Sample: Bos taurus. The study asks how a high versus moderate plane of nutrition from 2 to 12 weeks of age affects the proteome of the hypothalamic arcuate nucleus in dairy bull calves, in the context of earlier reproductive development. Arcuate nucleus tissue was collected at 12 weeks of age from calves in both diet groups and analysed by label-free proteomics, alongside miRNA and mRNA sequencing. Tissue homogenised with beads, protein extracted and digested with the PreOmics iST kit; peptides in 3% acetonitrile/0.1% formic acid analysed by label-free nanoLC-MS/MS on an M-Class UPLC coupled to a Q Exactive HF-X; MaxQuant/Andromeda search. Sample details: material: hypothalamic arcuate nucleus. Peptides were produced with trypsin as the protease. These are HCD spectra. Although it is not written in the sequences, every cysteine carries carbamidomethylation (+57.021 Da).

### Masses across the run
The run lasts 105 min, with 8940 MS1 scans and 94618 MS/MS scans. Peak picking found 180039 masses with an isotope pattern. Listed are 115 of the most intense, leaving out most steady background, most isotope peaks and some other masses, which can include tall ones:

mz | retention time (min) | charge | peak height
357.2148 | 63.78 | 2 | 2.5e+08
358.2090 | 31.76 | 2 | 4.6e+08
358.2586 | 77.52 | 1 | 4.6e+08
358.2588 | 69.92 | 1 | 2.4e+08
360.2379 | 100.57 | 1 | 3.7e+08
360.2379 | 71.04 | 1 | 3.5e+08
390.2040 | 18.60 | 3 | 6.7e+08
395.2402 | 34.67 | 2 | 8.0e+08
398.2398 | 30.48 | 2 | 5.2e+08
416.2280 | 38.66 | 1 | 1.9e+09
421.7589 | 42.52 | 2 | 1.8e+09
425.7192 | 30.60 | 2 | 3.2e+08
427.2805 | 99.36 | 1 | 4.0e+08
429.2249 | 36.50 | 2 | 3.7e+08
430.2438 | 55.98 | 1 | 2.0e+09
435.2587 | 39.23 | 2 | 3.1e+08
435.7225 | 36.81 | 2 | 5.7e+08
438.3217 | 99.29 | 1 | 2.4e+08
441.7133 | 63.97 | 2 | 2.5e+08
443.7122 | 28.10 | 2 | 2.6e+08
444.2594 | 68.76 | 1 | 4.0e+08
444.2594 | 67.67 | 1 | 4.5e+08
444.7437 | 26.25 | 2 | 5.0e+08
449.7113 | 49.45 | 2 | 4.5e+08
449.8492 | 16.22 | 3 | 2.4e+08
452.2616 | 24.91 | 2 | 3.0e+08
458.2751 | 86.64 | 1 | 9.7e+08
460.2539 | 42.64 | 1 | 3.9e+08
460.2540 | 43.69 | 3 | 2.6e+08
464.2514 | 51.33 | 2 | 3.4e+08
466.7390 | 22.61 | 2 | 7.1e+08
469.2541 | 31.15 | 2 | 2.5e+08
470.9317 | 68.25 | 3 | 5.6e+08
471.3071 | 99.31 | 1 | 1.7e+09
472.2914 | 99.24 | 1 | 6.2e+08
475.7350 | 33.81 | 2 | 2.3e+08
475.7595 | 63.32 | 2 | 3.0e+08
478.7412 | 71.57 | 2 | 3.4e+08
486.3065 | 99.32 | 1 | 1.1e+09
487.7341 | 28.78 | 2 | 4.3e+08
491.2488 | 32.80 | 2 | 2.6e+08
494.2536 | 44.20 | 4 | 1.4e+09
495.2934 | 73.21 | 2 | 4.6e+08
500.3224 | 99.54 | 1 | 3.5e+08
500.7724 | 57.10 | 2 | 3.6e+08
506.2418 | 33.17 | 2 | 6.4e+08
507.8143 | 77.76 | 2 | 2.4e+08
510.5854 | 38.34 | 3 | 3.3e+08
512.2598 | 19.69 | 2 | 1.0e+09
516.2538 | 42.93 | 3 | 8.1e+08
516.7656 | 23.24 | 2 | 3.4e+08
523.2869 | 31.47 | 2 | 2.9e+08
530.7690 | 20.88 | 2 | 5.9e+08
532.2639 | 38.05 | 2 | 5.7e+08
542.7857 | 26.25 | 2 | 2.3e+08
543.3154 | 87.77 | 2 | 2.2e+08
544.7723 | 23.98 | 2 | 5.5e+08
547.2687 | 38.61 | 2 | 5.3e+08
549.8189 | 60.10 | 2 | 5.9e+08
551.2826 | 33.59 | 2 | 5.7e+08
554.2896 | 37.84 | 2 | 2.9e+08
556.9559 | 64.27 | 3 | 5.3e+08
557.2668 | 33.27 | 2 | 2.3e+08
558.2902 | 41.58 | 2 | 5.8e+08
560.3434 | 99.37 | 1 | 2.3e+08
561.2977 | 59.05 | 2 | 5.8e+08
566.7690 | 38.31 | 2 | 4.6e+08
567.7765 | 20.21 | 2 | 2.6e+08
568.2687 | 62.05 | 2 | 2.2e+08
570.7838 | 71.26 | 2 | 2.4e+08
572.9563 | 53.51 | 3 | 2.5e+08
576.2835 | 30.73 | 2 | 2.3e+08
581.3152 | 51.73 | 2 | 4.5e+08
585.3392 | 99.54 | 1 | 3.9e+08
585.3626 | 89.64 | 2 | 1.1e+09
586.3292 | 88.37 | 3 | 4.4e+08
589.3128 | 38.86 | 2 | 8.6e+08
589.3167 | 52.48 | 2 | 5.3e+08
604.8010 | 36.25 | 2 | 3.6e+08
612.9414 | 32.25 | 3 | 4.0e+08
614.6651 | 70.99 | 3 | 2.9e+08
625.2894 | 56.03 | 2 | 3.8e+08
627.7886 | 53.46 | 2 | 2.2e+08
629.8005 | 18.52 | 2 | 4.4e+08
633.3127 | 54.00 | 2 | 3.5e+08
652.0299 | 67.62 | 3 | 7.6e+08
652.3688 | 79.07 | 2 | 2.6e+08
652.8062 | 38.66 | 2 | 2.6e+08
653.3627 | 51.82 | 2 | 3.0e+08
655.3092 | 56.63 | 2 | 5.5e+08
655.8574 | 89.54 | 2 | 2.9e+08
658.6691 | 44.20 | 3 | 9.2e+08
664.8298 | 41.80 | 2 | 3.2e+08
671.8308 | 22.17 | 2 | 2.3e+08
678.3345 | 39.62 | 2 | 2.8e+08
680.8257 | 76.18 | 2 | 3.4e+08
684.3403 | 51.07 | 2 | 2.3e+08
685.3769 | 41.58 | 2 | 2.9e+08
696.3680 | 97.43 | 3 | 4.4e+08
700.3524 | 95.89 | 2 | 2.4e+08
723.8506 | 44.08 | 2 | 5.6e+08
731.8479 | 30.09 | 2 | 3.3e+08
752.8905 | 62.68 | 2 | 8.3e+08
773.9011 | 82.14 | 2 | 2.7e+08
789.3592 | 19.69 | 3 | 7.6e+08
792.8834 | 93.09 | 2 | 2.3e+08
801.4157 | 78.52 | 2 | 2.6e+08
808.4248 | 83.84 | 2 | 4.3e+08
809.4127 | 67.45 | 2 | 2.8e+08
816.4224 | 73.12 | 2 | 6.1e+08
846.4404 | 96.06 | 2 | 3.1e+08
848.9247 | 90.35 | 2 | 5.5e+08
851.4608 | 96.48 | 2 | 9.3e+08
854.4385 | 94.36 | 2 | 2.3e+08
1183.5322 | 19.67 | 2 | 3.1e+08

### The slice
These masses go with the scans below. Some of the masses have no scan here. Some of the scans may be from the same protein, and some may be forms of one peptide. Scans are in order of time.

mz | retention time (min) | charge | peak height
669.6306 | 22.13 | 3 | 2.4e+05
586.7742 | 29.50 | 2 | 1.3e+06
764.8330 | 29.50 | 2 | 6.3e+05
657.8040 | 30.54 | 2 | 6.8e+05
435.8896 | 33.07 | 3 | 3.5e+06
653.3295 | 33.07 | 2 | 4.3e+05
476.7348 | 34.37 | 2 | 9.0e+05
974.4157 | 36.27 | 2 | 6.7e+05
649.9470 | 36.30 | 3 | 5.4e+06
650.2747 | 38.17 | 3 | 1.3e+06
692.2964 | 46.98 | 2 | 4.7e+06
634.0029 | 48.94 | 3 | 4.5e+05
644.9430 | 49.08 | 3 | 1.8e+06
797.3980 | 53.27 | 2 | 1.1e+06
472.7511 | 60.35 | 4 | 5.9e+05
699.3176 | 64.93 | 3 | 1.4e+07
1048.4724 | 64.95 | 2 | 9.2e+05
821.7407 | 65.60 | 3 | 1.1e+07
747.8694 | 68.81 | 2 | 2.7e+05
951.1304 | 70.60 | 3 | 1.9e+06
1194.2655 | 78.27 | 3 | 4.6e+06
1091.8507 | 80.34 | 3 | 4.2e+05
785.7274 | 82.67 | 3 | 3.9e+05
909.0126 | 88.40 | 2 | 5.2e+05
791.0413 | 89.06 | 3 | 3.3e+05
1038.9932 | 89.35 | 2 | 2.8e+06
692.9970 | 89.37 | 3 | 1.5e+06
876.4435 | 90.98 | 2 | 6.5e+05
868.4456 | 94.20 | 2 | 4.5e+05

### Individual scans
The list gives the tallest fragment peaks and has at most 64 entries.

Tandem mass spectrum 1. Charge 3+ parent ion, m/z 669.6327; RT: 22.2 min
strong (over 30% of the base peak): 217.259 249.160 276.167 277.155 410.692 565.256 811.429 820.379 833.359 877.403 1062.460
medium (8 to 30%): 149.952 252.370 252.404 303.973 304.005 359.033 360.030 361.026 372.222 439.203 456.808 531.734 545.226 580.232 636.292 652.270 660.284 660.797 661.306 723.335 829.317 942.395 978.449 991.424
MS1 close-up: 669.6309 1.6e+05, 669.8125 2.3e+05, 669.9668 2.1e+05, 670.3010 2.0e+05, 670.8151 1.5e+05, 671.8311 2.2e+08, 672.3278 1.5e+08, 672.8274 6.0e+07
Peak identities: 276.167 (y2 +TR), 565.256 (y5 +SSD), 636.292 (y6 +A), 723.335 (y7 +S), 820.379 (y8 +P), 410.692 (y8 2+), 877.403 (y9 +G), 439.203 (y9 2+), 978.449 (y10 +T), 829.317 (b7), 942.395 (b8 +L)
Proposed peptide: AEHM(+15.99)ETNLSTGPSASSDTR
P(correct): 90%
Other candidates: none close
Protein: Myosin phosphatase Rho-interacting protein (M-RIP, A7Z032)

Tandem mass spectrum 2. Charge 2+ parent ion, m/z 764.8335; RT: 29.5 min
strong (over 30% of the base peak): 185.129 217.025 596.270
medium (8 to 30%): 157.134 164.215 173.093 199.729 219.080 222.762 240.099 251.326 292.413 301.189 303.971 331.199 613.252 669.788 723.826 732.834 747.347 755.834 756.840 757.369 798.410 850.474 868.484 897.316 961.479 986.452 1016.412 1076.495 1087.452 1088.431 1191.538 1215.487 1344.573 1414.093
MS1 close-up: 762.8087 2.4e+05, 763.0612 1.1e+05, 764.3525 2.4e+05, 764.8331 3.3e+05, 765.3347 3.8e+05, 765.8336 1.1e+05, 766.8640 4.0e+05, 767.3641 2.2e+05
Peak identities: 1016.412 (y8), 1087.452 (y9 +A), 1215.487 (y10 +Q), 185.129 (b2 +LA), 798.410 (b7), 961.479 (b8 +Y), 1076.495 (b9 +D), 1191.538 (b10 +D), 596.270 (b10 2+), 669.788 (b11 2+ +M(+15.99)), 173.093 (y2-H2O), 157.134 (a2), 732.834 (prec-CH4SO 2+), 755.834 (prec-H2O 2+)
Proposed peptide: LAEQAERYDDM(+15.99)AT
P(correct): 99%
Other candidates: none close
Protein: 14-3-3 protein theta (YWHAQ, Q3SZI4)

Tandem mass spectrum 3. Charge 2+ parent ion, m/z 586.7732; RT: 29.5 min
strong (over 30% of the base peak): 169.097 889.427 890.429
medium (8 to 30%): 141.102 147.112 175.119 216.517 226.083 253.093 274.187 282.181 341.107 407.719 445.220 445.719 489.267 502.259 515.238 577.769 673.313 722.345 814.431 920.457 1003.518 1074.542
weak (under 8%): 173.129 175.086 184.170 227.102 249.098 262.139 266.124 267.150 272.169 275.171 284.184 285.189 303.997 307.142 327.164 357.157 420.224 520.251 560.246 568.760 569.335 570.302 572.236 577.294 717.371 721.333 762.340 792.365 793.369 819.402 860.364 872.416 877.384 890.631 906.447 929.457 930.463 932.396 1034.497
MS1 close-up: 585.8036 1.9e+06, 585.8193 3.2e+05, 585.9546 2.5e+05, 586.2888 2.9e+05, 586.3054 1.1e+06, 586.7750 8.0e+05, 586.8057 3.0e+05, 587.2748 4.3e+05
Peak identities: 147.112 (y1 +K), 262.139 (y2 +D), 489.267 (y4 +NI), 717.371 (y6 +EV), 814.431 (y7 +P), 407.719 (y7 2+), 929.457 (y8 +D), 226.083 (b2-H2O), 341.107 (b3-H2O), 577.769 (prec-H2O 2+), 930.463 (y8 M+1)
Proposed peptide: ENDPEVNIDK
P(correct): 85%
Other candidates: anything else (15%)
Protein: Zinc finger protein 638 (ZNF638, A0AAA9TB71)

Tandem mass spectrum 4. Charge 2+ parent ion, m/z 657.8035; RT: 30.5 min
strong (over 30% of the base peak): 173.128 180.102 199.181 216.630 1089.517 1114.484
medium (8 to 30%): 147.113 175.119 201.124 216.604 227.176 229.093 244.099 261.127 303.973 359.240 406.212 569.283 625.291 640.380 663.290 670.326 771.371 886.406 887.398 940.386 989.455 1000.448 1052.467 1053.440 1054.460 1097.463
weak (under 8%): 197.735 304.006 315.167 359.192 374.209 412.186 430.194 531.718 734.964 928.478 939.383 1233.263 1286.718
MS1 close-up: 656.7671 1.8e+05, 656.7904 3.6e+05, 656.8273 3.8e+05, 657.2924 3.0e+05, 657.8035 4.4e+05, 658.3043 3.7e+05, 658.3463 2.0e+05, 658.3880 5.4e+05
Peak identities: 147.113 (y1 +K), 406.212 (y3 +CV), 569.283 (y4 +Y), 670.326 (y5 +T), 771.371 (y6 +T), 886.406 (y7 +D), 1000.448 (y8 +N), 1114.484 (y9 +N), 201.124 (b2 +SI), 315.167 (b3 +N), 1097.463 (y9-NH3), 412.186 (b4-NH3), 173.128 (a2), 229.093 (internal-NN)
Proposed peptide: SINNDTTYCVK
P(correct): 99%
Other candidates: none close
Protein: Endoribonuclease LACTB2 (LACTB2, Q1LZ83)

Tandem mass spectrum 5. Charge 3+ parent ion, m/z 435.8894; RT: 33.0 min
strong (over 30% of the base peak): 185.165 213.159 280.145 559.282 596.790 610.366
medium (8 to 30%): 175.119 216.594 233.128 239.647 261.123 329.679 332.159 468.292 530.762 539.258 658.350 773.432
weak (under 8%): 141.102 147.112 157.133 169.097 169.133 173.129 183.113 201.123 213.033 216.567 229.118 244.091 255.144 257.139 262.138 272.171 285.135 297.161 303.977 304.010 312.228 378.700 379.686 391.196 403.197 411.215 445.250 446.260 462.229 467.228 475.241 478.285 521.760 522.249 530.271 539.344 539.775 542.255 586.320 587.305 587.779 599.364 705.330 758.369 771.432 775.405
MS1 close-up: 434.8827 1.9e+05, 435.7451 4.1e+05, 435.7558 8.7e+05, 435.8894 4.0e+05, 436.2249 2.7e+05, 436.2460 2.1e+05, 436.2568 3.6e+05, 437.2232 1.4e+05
Peak identities: 175.119 (y1 +R), 478.285 (y3 +FR), 239.647 (y3 2+), 297.161 (y4 2+ +D), 411.215 (y6 2+ +VE), 475.241 (y7 2+ +Q), 596.790 (y9 2+ +DQ), 229.118 (b2 +LD), 705.330 (y5-NH3), 530.271 (y8-H2O 2+), 530.762 (y8-NH3 2+), 587.779 (y9-H2O 2+), 467.228 (b4-H2O), 201.123 (a2)
Proposed peptide: LDQQVEDFRR
P(correct): 99%
Other candidates: none close
Protein: Apolipoprotein A-IV (APOA4, Q32PJ2)
Probable co-eluting peptide: VLVPATDR, 2+, precursor 435.76. Ions: 213.159 (b2), 312.228 (b3), 391.196 (y3), 462.229 (y4), 559.282 (y5), 658.350 (y6), 771.432 (y7)

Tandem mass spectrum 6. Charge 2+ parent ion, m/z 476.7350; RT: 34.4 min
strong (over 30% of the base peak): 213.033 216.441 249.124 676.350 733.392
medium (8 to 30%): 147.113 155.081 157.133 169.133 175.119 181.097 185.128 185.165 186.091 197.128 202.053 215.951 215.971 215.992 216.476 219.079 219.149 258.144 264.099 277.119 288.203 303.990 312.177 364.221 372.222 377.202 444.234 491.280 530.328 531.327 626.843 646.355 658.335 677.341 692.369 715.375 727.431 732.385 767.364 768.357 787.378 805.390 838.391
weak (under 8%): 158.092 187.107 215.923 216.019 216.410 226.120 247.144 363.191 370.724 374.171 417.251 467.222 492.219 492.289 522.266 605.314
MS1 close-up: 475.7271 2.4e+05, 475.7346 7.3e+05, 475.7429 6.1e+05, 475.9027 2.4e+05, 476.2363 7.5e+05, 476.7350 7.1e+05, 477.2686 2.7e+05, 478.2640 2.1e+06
Peak identities: 147.113 (y1 +K), 377.202 (y3 +TE), 605.314 (y5 +LD), 676.350 (y6 +A), 805.390 (y7 +E), 277.119 (b2 +FE), 258.144 (y2-H2O), 658.335 (y6-H2O), 787.378 (y7-H2O), 249.124 (a2)
Proposed peptide: FEALDTEK
P(correct): 99%
Other candidates: none close
Protein: Myosin phosphatase Rho-interacting protein (M-RIP, A7Z032)

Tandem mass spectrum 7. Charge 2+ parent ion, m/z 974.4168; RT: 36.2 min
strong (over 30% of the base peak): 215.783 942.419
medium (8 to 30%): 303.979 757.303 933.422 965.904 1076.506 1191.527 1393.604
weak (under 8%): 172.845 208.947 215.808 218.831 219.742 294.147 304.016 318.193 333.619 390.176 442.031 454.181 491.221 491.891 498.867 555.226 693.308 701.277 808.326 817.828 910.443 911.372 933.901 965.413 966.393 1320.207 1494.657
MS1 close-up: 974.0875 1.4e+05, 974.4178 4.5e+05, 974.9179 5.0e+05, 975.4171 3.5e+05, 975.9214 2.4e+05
Peak identities: 294.147 (y2 +M(+15.99)K), 454.181 (y3 +C), 555.226 (y4 +T), 757.303 (y6 +MA), 817.828 (y13 2+), 1076.506 (b9), 1191.527 (b10 +D), 1393.604 (b12 +MA), 1494.657 (b13 +T), 693.308 (y6-CH4SO), 942.419 (prec-CH4SO 2+), 965.413 (prec-H2O 2+), 965.904 (prec-NH3 2+)
Proposed peptide: LAEQAERYDDMATCM(+15.99)K
P(correct): 90%
Other candidates: none close
Protein: 14-3-3 protein theta (YWHAQ, Q3SZI4)

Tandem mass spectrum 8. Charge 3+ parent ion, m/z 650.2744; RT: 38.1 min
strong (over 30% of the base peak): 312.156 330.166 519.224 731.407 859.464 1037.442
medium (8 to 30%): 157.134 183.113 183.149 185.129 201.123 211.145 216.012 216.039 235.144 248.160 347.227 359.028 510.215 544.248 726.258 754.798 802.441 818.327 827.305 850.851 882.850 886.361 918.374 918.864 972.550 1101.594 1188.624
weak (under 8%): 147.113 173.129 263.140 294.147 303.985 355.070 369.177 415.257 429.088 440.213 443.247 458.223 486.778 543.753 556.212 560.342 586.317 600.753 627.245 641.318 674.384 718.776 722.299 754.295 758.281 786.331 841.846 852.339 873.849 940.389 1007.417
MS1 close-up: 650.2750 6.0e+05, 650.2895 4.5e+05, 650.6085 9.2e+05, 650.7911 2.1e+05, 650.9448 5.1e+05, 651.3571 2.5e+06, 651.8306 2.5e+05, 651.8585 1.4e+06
Peak identities: none made
Proposed peptide: no peptide assigned

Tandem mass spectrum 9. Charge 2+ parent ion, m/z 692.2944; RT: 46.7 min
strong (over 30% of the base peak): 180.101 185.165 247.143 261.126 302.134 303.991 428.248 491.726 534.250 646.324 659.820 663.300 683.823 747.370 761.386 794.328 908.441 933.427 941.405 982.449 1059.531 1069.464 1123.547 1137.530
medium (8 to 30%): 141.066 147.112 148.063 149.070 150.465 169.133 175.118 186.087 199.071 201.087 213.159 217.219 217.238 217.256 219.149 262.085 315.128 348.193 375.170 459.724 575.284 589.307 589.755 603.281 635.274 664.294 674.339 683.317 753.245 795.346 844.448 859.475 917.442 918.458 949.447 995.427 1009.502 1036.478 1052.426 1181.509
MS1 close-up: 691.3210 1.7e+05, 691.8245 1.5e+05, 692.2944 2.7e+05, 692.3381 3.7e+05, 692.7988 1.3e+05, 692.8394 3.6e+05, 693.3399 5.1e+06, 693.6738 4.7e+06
Peak identities: 175.118 (y1 +R), 534.250 (y4 +ETE), 663.300 (y5 +E), 794.328 (y6 +M), 941.405 (y7 +F), 1069.464 (y8 +Q), 635.274 (y10 2+ +AE), 186.087 (b3 +GGA), 315.128 (b4 +E), 1052.426 (y8-NH3)
Proposed peptide: GGAEQFMEETER
P(correct): 99%
Other candidates: none close
Protein: T-complex protein 1 subunit eta (CCT7, Q2NKZ1)

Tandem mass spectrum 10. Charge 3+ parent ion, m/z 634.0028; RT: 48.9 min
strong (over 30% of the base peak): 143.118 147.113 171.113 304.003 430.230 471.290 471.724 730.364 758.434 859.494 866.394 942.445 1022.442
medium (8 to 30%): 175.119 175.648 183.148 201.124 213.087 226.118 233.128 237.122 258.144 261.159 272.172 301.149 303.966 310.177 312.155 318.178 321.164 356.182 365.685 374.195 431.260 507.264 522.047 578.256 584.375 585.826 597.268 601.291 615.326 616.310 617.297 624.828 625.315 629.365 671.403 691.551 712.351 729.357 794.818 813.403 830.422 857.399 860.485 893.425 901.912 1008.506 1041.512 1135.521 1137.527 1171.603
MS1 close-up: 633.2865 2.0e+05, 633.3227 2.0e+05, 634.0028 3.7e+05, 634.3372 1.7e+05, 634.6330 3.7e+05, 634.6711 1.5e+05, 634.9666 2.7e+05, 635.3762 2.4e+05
Peak identities: 147.113 (y1 +K), 471.290 (y4 +PQV), 584.375 (y5 +L), 671.403 (y6 +S), 758.434 (y7 +S), 859.494 (y8 +T), 585.826 (y11 2+ +PDV), 374.195 (b3 +HVH), 730.364 (b7), 365.685 (b7 2+), 942.445 (b9 +PD), 471.724 (b9 2+), 1041.512 (b10 +V), 356.182 (b3-H2O), 321.164 (b6-H2O 2+), 712.351 (b7-H2O), 312.155 (internal-PDV)
Proposed peptide: HVHPTSAPDVTSSLPQVK
P(correct): 99%
Other candidates: none close
Protein: Myosin phosphatase Rho-interacting protein (M-RIP, A7Z032)
Probable co-eluting peptide: VASGSDLHLTDIDSDSNR, 3+, precursor 634.63. Ions: 171.113 (b2), 175.119 (y1), 258.144 (b3), 578.256 (y5), 1022.442 (y9), 1135.521 (y10)

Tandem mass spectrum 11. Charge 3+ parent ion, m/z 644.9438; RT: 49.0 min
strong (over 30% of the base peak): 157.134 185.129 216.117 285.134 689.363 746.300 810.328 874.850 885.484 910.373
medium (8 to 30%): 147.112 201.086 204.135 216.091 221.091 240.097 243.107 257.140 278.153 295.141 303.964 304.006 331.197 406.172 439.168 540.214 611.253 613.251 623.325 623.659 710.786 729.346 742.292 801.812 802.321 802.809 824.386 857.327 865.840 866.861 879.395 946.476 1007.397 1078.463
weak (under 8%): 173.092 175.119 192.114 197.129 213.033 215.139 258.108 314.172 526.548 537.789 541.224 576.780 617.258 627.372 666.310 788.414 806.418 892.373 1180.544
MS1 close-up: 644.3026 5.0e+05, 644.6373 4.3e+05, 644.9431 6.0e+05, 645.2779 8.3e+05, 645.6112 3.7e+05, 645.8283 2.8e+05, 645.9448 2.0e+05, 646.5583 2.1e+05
Peak identities: none made
Proposed peptide: no confident match

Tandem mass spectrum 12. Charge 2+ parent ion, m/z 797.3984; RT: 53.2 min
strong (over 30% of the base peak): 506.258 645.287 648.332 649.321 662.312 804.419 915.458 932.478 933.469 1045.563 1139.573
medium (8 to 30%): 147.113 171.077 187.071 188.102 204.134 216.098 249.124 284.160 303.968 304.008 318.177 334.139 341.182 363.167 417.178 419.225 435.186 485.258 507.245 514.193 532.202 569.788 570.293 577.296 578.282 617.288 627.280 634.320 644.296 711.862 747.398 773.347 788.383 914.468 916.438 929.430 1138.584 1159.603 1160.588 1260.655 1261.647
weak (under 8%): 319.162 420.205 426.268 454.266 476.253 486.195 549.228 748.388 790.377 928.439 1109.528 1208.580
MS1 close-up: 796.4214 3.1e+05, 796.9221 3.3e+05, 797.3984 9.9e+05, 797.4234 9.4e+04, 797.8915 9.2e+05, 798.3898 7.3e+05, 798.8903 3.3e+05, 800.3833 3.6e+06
Peak identities: 147.113 (y1 +K), 204.134 (y2 +G), 318.177 (y3 +N), 419.225 (y4 +T), 506.258 (y5 +S), 577.296 (y6 +A), 648.332 (y7 +A), 747.398 (y8 +V), 804.419 (y9 +G), 932.478 (y10 +Q), 1045.563 (y11 +L), 1159.603 (y12 +N), 1260.655 (y13 +T), 187.071 (b2 +GE), 334.139 (b3 +F), 435.186 (b4 +T), 549.228 (b5 +N), 662.312 (b6 +L), 790.377 (b7 +Q), 914.468 (y10-H2O), 915.458 (y10-NH3), 417.178 (b4-H2O), 532.202 (b5-NH3), 644.296 (b6-H2O), 645.287 (b6-NH3), 773.347 (b7-NH3), 929.430 (b9-NH3), 634.320 (a6), 788.383 (prec-H2O 2+), 188.102 (internal-TN-CO), 216.098 (internal-TN), 249.124 (internal-FT), 363.167 (internal-FTN), 476.253 (internal-FTNL), 1261.647 (y13 M+1)
Proposed peptide: GEFTNLQGVAASTNGK
P(correct): 99%
Other candidates: none close
Protein: Tripartite motif-containing protein 2 (TRIM2, A4IF63)

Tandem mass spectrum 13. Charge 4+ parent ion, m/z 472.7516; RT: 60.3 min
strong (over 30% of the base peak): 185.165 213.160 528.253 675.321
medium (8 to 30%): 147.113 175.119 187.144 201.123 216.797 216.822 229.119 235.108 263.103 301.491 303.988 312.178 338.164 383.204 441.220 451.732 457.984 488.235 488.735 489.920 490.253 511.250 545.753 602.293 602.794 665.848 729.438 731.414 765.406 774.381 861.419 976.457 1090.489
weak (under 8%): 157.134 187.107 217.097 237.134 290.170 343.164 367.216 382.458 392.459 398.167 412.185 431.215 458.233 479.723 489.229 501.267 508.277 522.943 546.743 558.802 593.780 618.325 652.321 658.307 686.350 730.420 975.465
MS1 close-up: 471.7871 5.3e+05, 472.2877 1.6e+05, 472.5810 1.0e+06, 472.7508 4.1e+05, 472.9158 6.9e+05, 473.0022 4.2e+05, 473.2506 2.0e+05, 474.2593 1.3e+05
Peak identities: none made
Proposed peptide: unknown
Part of the spectrum fits: IVLDNSVFSEHR, 3+, precursor 472.58. Ions: 175.119 (y1), 213.160 (b2), 312.178 (y2), 441.220 (y3), 528.253 (y4), 675.321 (y5), 861.419 (y7), 975.465 (y8), 1090.489 (y9)

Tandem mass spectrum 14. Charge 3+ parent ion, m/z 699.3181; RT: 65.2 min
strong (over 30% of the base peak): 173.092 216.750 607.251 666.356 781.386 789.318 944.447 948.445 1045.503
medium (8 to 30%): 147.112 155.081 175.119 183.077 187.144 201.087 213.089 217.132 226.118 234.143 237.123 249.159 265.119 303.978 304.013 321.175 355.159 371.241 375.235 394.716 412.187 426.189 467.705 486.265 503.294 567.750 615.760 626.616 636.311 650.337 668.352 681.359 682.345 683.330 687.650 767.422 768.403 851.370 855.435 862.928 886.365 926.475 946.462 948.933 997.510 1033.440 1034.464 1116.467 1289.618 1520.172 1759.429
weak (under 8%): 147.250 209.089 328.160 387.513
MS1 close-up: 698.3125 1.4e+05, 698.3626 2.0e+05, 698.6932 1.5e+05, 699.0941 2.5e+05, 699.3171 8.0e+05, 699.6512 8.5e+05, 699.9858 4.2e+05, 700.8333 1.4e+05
Peak identities: 175.119 (y1 +R), 375.235 (y3 +SL), 503.294 (y4 +Q), 666.356 (y5 +Y), 781.386 (y6 +D), 944.447 (y7 +Y), 1045.503 (y8 +T), 1289.618 (y10 +PF), 201.087 (b2 +EA), 486.265 (y4-NH3), 636.311 (y10-H2O 2+), 183.077 (b2-H2O), 789.318 (b7-H2O), 886.365 (b8-H2O), 1033.440 (b9-H2O), 567.750 (b10-H2O 2+), 173.092 (a2), 213.089 (internal-DP), 226.118 (internal-PQ), 237.123 (internal-TY-CO), 265.119 (internal-TY), 355.159 (internal-PQE), 412.187 (internal-FTY), 607.251 (internal-PQEHD)
Proposed peptide: EAPQEHDPFTYDYQSLR
P(correct): 99%
Other candidates: none close
Protein: Phospholemman (FXYD1, Q3SZX0)

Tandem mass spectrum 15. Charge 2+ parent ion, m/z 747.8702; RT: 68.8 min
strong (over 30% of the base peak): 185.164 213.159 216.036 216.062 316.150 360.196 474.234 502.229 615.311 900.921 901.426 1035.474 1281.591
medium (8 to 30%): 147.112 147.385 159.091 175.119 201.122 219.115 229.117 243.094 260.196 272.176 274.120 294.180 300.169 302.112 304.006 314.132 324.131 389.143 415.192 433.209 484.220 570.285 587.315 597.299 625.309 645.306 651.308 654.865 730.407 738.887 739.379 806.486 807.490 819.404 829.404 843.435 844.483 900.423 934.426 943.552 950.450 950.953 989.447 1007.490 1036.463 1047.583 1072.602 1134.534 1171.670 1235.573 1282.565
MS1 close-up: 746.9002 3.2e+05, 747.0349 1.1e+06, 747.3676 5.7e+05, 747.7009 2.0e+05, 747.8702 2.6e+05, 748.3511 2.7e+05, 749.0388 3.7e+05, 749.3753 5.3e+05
Peak identities: none made
Proposed peptide: no peptide assigned

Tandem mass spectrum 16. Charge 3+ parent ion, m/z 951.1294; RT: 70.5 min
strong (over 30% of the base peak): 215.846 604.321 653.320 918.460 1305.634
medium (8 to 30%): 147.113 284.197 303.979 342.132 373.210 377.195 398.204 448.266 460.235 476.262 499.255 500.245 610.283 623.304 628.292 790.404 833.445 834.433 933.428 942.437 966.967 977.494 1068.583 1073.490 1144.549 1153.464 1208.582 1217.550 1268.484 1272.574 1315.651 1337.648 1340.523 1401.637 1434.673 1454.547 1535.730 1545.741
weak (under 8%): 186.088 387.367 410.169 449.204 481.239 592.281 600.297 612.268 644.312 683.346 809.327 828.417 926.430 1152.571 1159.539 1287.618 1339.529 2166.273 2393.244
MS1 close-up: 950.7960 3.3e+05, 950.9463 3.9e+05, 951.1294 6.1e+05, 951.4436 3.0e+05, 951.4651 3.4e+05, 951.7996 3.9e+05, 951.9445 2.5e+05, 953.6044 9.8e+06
Peak identities: none made
Proposed peptide: no confident match
Part of the spectrum fits: LGIYDADGDGDFDVDDAK, 2+, precursor 950.91. Ions: 147.113 (y1), 284.197 (b3), 1153.464 (y11), 1268.484 (y12), 1339.529 (y13), 1454.547 (y14)

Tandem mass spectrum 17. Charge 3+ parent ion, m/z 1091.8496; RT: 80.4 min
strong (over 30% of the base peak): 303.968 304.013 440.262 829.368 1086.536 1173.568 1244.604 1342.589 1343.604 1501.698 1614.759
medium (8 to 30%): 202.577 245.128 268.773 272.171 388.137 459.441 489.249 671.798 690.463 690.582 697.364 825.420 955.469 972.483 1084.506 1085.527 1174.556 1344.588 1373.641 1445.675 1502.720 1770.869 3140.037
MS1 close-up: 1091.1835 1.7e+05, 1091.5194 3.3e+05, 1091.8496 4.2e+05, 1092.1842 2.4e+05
Peak identities: 272.171 (y2 +PR), 440.262 (y4 +PA), 697.364 (y6 +QE), 825.420 (y7 +Q), 972.483 (y8 +F), 1086.536 (y9 +N), 1173.568 (y10 +S), 1244.604 (y11 +A), 1373.641 (y12 +E), 1501.698 (y14 +GA), 955.469 (b9), 1084.506 (b10 +E), 1342.589 (b12 +EE), 671.798 (b12 2+), 829.368 (b15 2+ +PFA), 1085.527 (y20-H2O 2+), 1343.604 (b25-NH3 2+), 245.128 (internal-PF), 388.137 (internal-EEE)
Proposed peptide: QRDQGEAGLEEEPFALGAEASNFQQEPAPR with an M+2 precursor
P(correct): 90%
Other candidates: none close
Protein: Synaptopodin (SYNPO, E1BA93)

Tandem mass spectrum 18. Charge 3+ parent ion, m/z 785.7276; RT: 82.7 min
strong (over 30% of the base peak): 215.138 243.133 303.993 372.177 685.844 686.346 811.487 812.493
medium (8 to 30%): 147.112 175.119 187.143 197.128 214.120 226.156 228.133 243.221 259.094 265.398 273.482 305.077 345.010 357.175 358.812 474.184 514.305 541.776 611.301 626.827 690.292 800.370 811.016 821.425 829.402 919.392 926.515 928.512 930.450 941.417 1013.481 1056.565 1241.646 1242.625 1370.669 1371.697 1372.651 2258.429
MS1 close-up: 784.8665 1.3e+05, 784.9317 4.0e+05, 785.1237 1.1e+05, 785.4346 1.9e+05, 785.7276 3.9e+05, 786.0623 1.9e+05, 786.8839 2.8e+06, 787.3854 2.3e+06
Peak identities: 147.112 (y1 +K), 800.370 (y6), 1013.481 (y8 +NV), 1370.669 (y11 +PFL), 685.844 (y11 2+), 829.402 (y14 2+ +TGE), 243.133 (b2 +LE), 372.177 (b3 +E), 215.138 (a2), 357.175 (internal-EIN), 686.346 (y11 2+ M+1)
Proposed peptide: LEEINVTGEPFLNVNCEHIK
P(correct): 90%
Other candidates: none close
Protein: DNA replication licensing factor MCM4 (MCM4, A0AAA9S1P6)

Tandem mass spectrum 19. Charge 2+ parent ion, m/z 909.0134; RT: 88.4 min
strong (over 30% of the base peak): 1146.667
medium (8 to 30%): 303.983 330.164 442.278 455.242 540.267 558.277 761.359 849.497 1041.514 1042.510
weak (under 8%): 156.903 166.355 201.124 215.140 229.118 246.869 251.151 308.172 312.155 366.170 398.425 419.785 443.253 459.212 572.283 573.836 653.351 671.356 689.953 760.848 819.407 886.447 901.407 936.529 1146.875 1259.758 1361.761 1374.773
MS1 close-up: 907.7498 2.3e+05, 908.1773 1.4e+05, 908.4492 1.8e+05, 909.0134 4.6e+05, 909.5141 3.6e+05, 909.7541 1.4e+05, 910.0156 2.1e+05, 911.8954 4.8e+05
Peak identities: 442.278 (y4), 849.497 (y8), 936.529 (y9 +S), 1146.667 (y11 +PL), 573.836 (y11 2+), 1259.758 (y12 +I), 1374.773 (y13 +D), 229.118 (b2 +VE), 330.164 (b3 +T), 443.253 (b4 +L), 558.277 (b5 +D), 671.356 (b6 +I), 312.155 (b3-H2O), 540.267 (b5-H2O), 653.351 (b6-H2O), 201.124 (a2), 215.140 (internal-TL), 459.212 (internal-ETLD)
Proposed peptide: VETLDIPLSPNPVPVAR
P(correct): 99%
Other candidates: none close
Protein: Immunoglobulin superfamily member 23 (PVR, A0AAA9T1Y2)

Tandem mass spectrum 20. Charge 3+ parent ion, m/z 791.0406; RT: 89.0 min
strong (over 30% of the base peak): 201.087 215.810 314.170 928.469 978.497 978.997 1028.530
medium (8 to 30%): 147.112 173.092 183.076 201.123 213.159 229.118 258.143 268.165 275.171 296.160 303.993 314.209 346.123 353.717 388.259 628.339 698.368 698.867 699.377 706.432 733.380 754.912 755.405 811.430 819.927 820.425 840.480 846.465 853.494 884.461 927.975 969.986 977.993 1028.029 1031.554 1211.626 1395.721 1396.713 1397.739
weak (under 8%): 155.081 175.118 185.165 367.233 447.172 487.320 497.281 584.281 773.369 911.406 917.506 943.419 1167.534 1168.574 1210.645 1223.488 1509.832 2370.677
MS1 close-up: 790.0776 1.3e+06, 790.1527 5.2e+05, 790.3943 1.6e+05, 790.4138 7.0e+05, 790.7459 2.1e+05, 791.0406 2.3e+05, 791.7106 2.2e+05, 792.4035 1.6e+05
Peak identities: 175.118 (y1 +R), 733.380 (y7), 846.465 (y8 +L), 917.506 (y9 +A), 1031.554 (y10 +N), 628.339 (y6-H2O), 1223.488 (b12-H2O)
Proposed peptide: TMM(+15.99)ACGGSIQTSVNALSSDVLGR
P(correct): 35%
Other candidates: TM(+15.99)MACGGSIQTSVNALSSDVLGR (25%); anything else (40%)
Protein: T-complex protein 1 subunit eta (CCT7, Q2NKZ1), if the peptide is right

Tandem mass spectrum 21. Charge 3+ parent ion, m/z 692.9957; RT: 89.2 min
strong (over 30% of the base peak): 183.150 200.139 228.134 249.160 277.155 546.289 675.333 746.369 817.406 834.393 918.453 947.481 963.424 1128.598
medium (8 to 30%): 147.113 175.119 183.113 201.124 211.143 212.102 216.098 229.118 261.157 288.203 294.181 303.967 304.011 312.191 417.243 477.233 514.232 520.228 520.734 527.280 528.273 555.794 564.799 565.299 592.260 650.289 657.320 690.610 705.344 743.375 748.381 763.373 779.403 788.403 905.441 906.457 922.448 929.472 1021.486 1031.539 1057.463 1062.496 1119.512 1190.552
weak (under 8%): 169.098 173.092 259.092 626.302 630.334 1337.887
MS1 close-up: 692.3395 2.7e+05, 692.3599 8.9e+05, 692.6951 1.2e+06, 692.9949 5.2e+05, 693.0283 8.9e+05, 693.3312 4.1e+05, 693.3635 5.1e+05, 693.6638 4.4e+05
Peak identities: 147.113 (y1 +K), 261.157 (y2 +N), 477.233 (y4 +SE), 592.260 (y5 +D), 705.344 (y6 +L), 834.393 (y7 +E), 963.424 (y8 +E), 1062.496 (y9 +V), 1119.512 (y10 +G), 1190.552 (y11 +A), 228.134 (b2 +NI), 527.280 (b5 +ADL), 200.139 (a2)
Proposed peptide: NIADLMTQAGVEELDSENK
P(correct): 99%
Other candidates: none close
Protein: Heat shock factor-binding protein 1 (HSBP1, Q3ZC22)

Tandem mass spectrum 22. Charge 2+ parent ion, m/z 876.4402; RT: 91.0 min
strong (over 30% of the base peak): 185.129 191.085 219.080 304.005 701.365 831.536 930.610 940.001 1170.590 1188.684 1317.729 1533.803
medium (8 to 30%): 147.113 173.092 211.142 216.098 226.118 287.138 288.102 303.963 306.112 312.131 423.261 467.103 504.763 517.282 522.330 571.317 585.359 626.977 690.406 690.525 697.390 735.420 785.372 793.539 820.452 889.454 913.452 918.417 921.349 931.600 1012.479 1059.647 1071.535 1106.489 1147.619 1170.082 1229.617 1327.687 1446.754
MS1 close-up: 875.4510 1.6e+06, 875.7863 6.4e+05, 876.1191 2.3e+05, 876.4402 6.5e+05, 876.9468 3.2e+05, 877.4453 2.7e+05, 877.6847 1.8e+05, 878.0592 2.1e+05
Peak identities: 147.113 (y1 +K), 423.261 (y3 +YL), 522.330 (y4 +V), 831.536 (y7 +PLV), 930.610 (y8 +V), 1059.647 (y9 +E), 1188.684 (y10 +E), 1317.729 (y11 +E), 1446.754 (y12 +E), 1533.803 (y13 +S), 219.080 (b2 +M(+15.99)A), 306.112 (b3 +S), 921.349 (b8), 288.102 (b3-H2O), 191.085 (a2)
Proposed peptide: M(+15.99)ASEEEEVPLVVYLK
P(correct): 99%
Other candidates: none close
Protein: Synaptopodin (SYNPO, E1BA93)

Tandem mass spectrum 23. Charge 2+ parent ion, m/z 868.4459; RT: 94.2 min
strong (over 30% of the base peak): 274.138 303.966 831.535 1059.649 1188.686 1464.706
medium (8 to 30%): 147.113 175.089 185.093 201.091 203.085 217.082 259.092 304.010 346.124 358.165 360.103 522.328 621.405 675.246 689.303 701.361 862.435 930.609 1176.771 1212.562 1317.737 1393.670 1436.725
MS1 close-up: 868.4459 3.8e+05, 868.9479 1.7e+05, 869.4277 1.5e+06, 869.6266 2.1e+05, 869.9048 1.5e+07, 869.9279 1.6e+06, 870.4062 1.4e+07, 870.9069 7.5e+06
Against scan 22, the neutral mass is about 15.99 Da lighter. Recurring here: scan 22's y1, y4, y7, y8, y9, y10 and y11. Moved by the same mass: scan 22's b2 to 203.085.
Peak identities: 147.113 (y1 +K), 522.328 (y4 +VYL), 621.405 (y5 +V), 831.535 (y7 +PL), 930.609 (y8 +V), 1059.649 (y9 +E), 1188.686 (y10 +E), 1317.737 (y11 +E), 203.085 (b2 +MA), 175.089 (a2), 217.082 (internal-SE), 259.092 (internal-EE), 346.124 (internal-SEE)
Proposed peptide: MASEEEEVPLVVYLK
P(correct): 99%
Other candidates: none close
Protein: Synaptopodin (SYNPO, E1BA93)

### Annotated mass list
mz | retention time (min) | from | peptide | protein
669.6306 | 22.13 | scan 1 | AEHM(+15.99)ETNLSTGPSASSDTR | M-RIP
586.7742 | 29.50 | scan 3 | ENDPEVNIDK | ZNF638
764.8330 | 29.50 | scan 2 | LAEQAERYDDM(+15.99)AT | YWHAQ
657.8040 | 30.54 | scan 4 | SINNDTTYCVK | LACTB2
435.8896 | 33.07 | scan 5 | LDQQVEDFRR | APOA4
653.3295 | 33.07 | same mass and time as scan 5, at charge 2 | LDQQVEDFRR | APOA4
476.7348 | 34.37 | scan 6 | FEALDTEK | M-RIP
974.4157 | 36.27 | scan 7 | LAEQAERYDDMATCM(+15.99)K | YWHAQ
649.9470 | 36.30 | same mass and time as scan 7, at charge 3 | LAEQAERYDDMATCM(+15.99)K | YWHAQ
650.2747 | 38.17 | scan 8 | no label | -
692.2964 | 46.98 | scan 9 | GGAEQFMEETER | CCT7
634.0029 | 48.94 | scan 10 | HVHPTSAPDVTSSLPQVK | M-RIP
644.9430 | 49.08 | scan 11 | no label | -
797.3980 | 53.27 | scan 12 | GEFTNLQGVAASTNGK | TRIM2
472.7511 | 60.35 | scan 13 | no label | -
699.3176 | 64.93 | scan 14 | EAPQEHDPFTYDYQSLR | FXYD1
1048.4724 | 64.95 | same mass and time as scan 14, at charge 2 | EAPQEHDPFTYDYQSLR | FXYD1
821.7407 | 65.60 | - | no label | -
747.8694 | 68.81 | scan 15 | no label | -
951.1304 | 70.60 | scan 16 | no label | -
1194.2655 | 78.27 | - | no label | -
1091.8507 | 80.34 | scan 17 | QRDQGEAGLEEEPFALGAEASNFQQEPAPR with an M+2 precursor | SYNPO
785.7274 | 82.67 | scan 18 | LEEINVTGEPFLNVNCEHIK | MCM4
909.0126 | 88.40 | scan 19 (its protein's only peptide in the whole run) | VETLDIPLSPNPVPVAR | PVR (rests on one peptide)
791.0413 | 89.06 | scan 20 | TMM(+15.99)ACGGSIQTSVNALSSDVLGR (only a guess) | CCT7, if the peptide is right
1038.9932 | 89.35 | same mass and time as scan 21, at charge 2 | NIADLMTQAGVEELDSENK | HSBP1
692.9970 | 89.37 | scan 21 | NIADLMTQAGVEELDSENK | HSBP1
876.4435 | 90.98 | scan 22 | M(+15.99)ASEEEEVPLVVYLK | SYNPO
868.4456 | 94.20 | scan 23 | MASEEEEVPLVVYLK | SYNPO

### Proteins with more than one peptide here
- Scans 1, 6 and 10: 3 peptides of Myosin phosphatase Rho-interacting protein (M-RIP, A7Z032). These scans cover residues 301-327 and 473-490 of its 1006 residues.
- Scans 2 and 7: 2 peptides of 14-3-3 protein theta (YWHAQ, Q3SZI4). These scans cover residues 12-27 of its 245 residues.
- Scans 17, 22 and 23: 2 peptides of Synaptopodin (SYNPO, E1BA93). These scans cover residues 260-274 and 651-680 of its 1128 residues.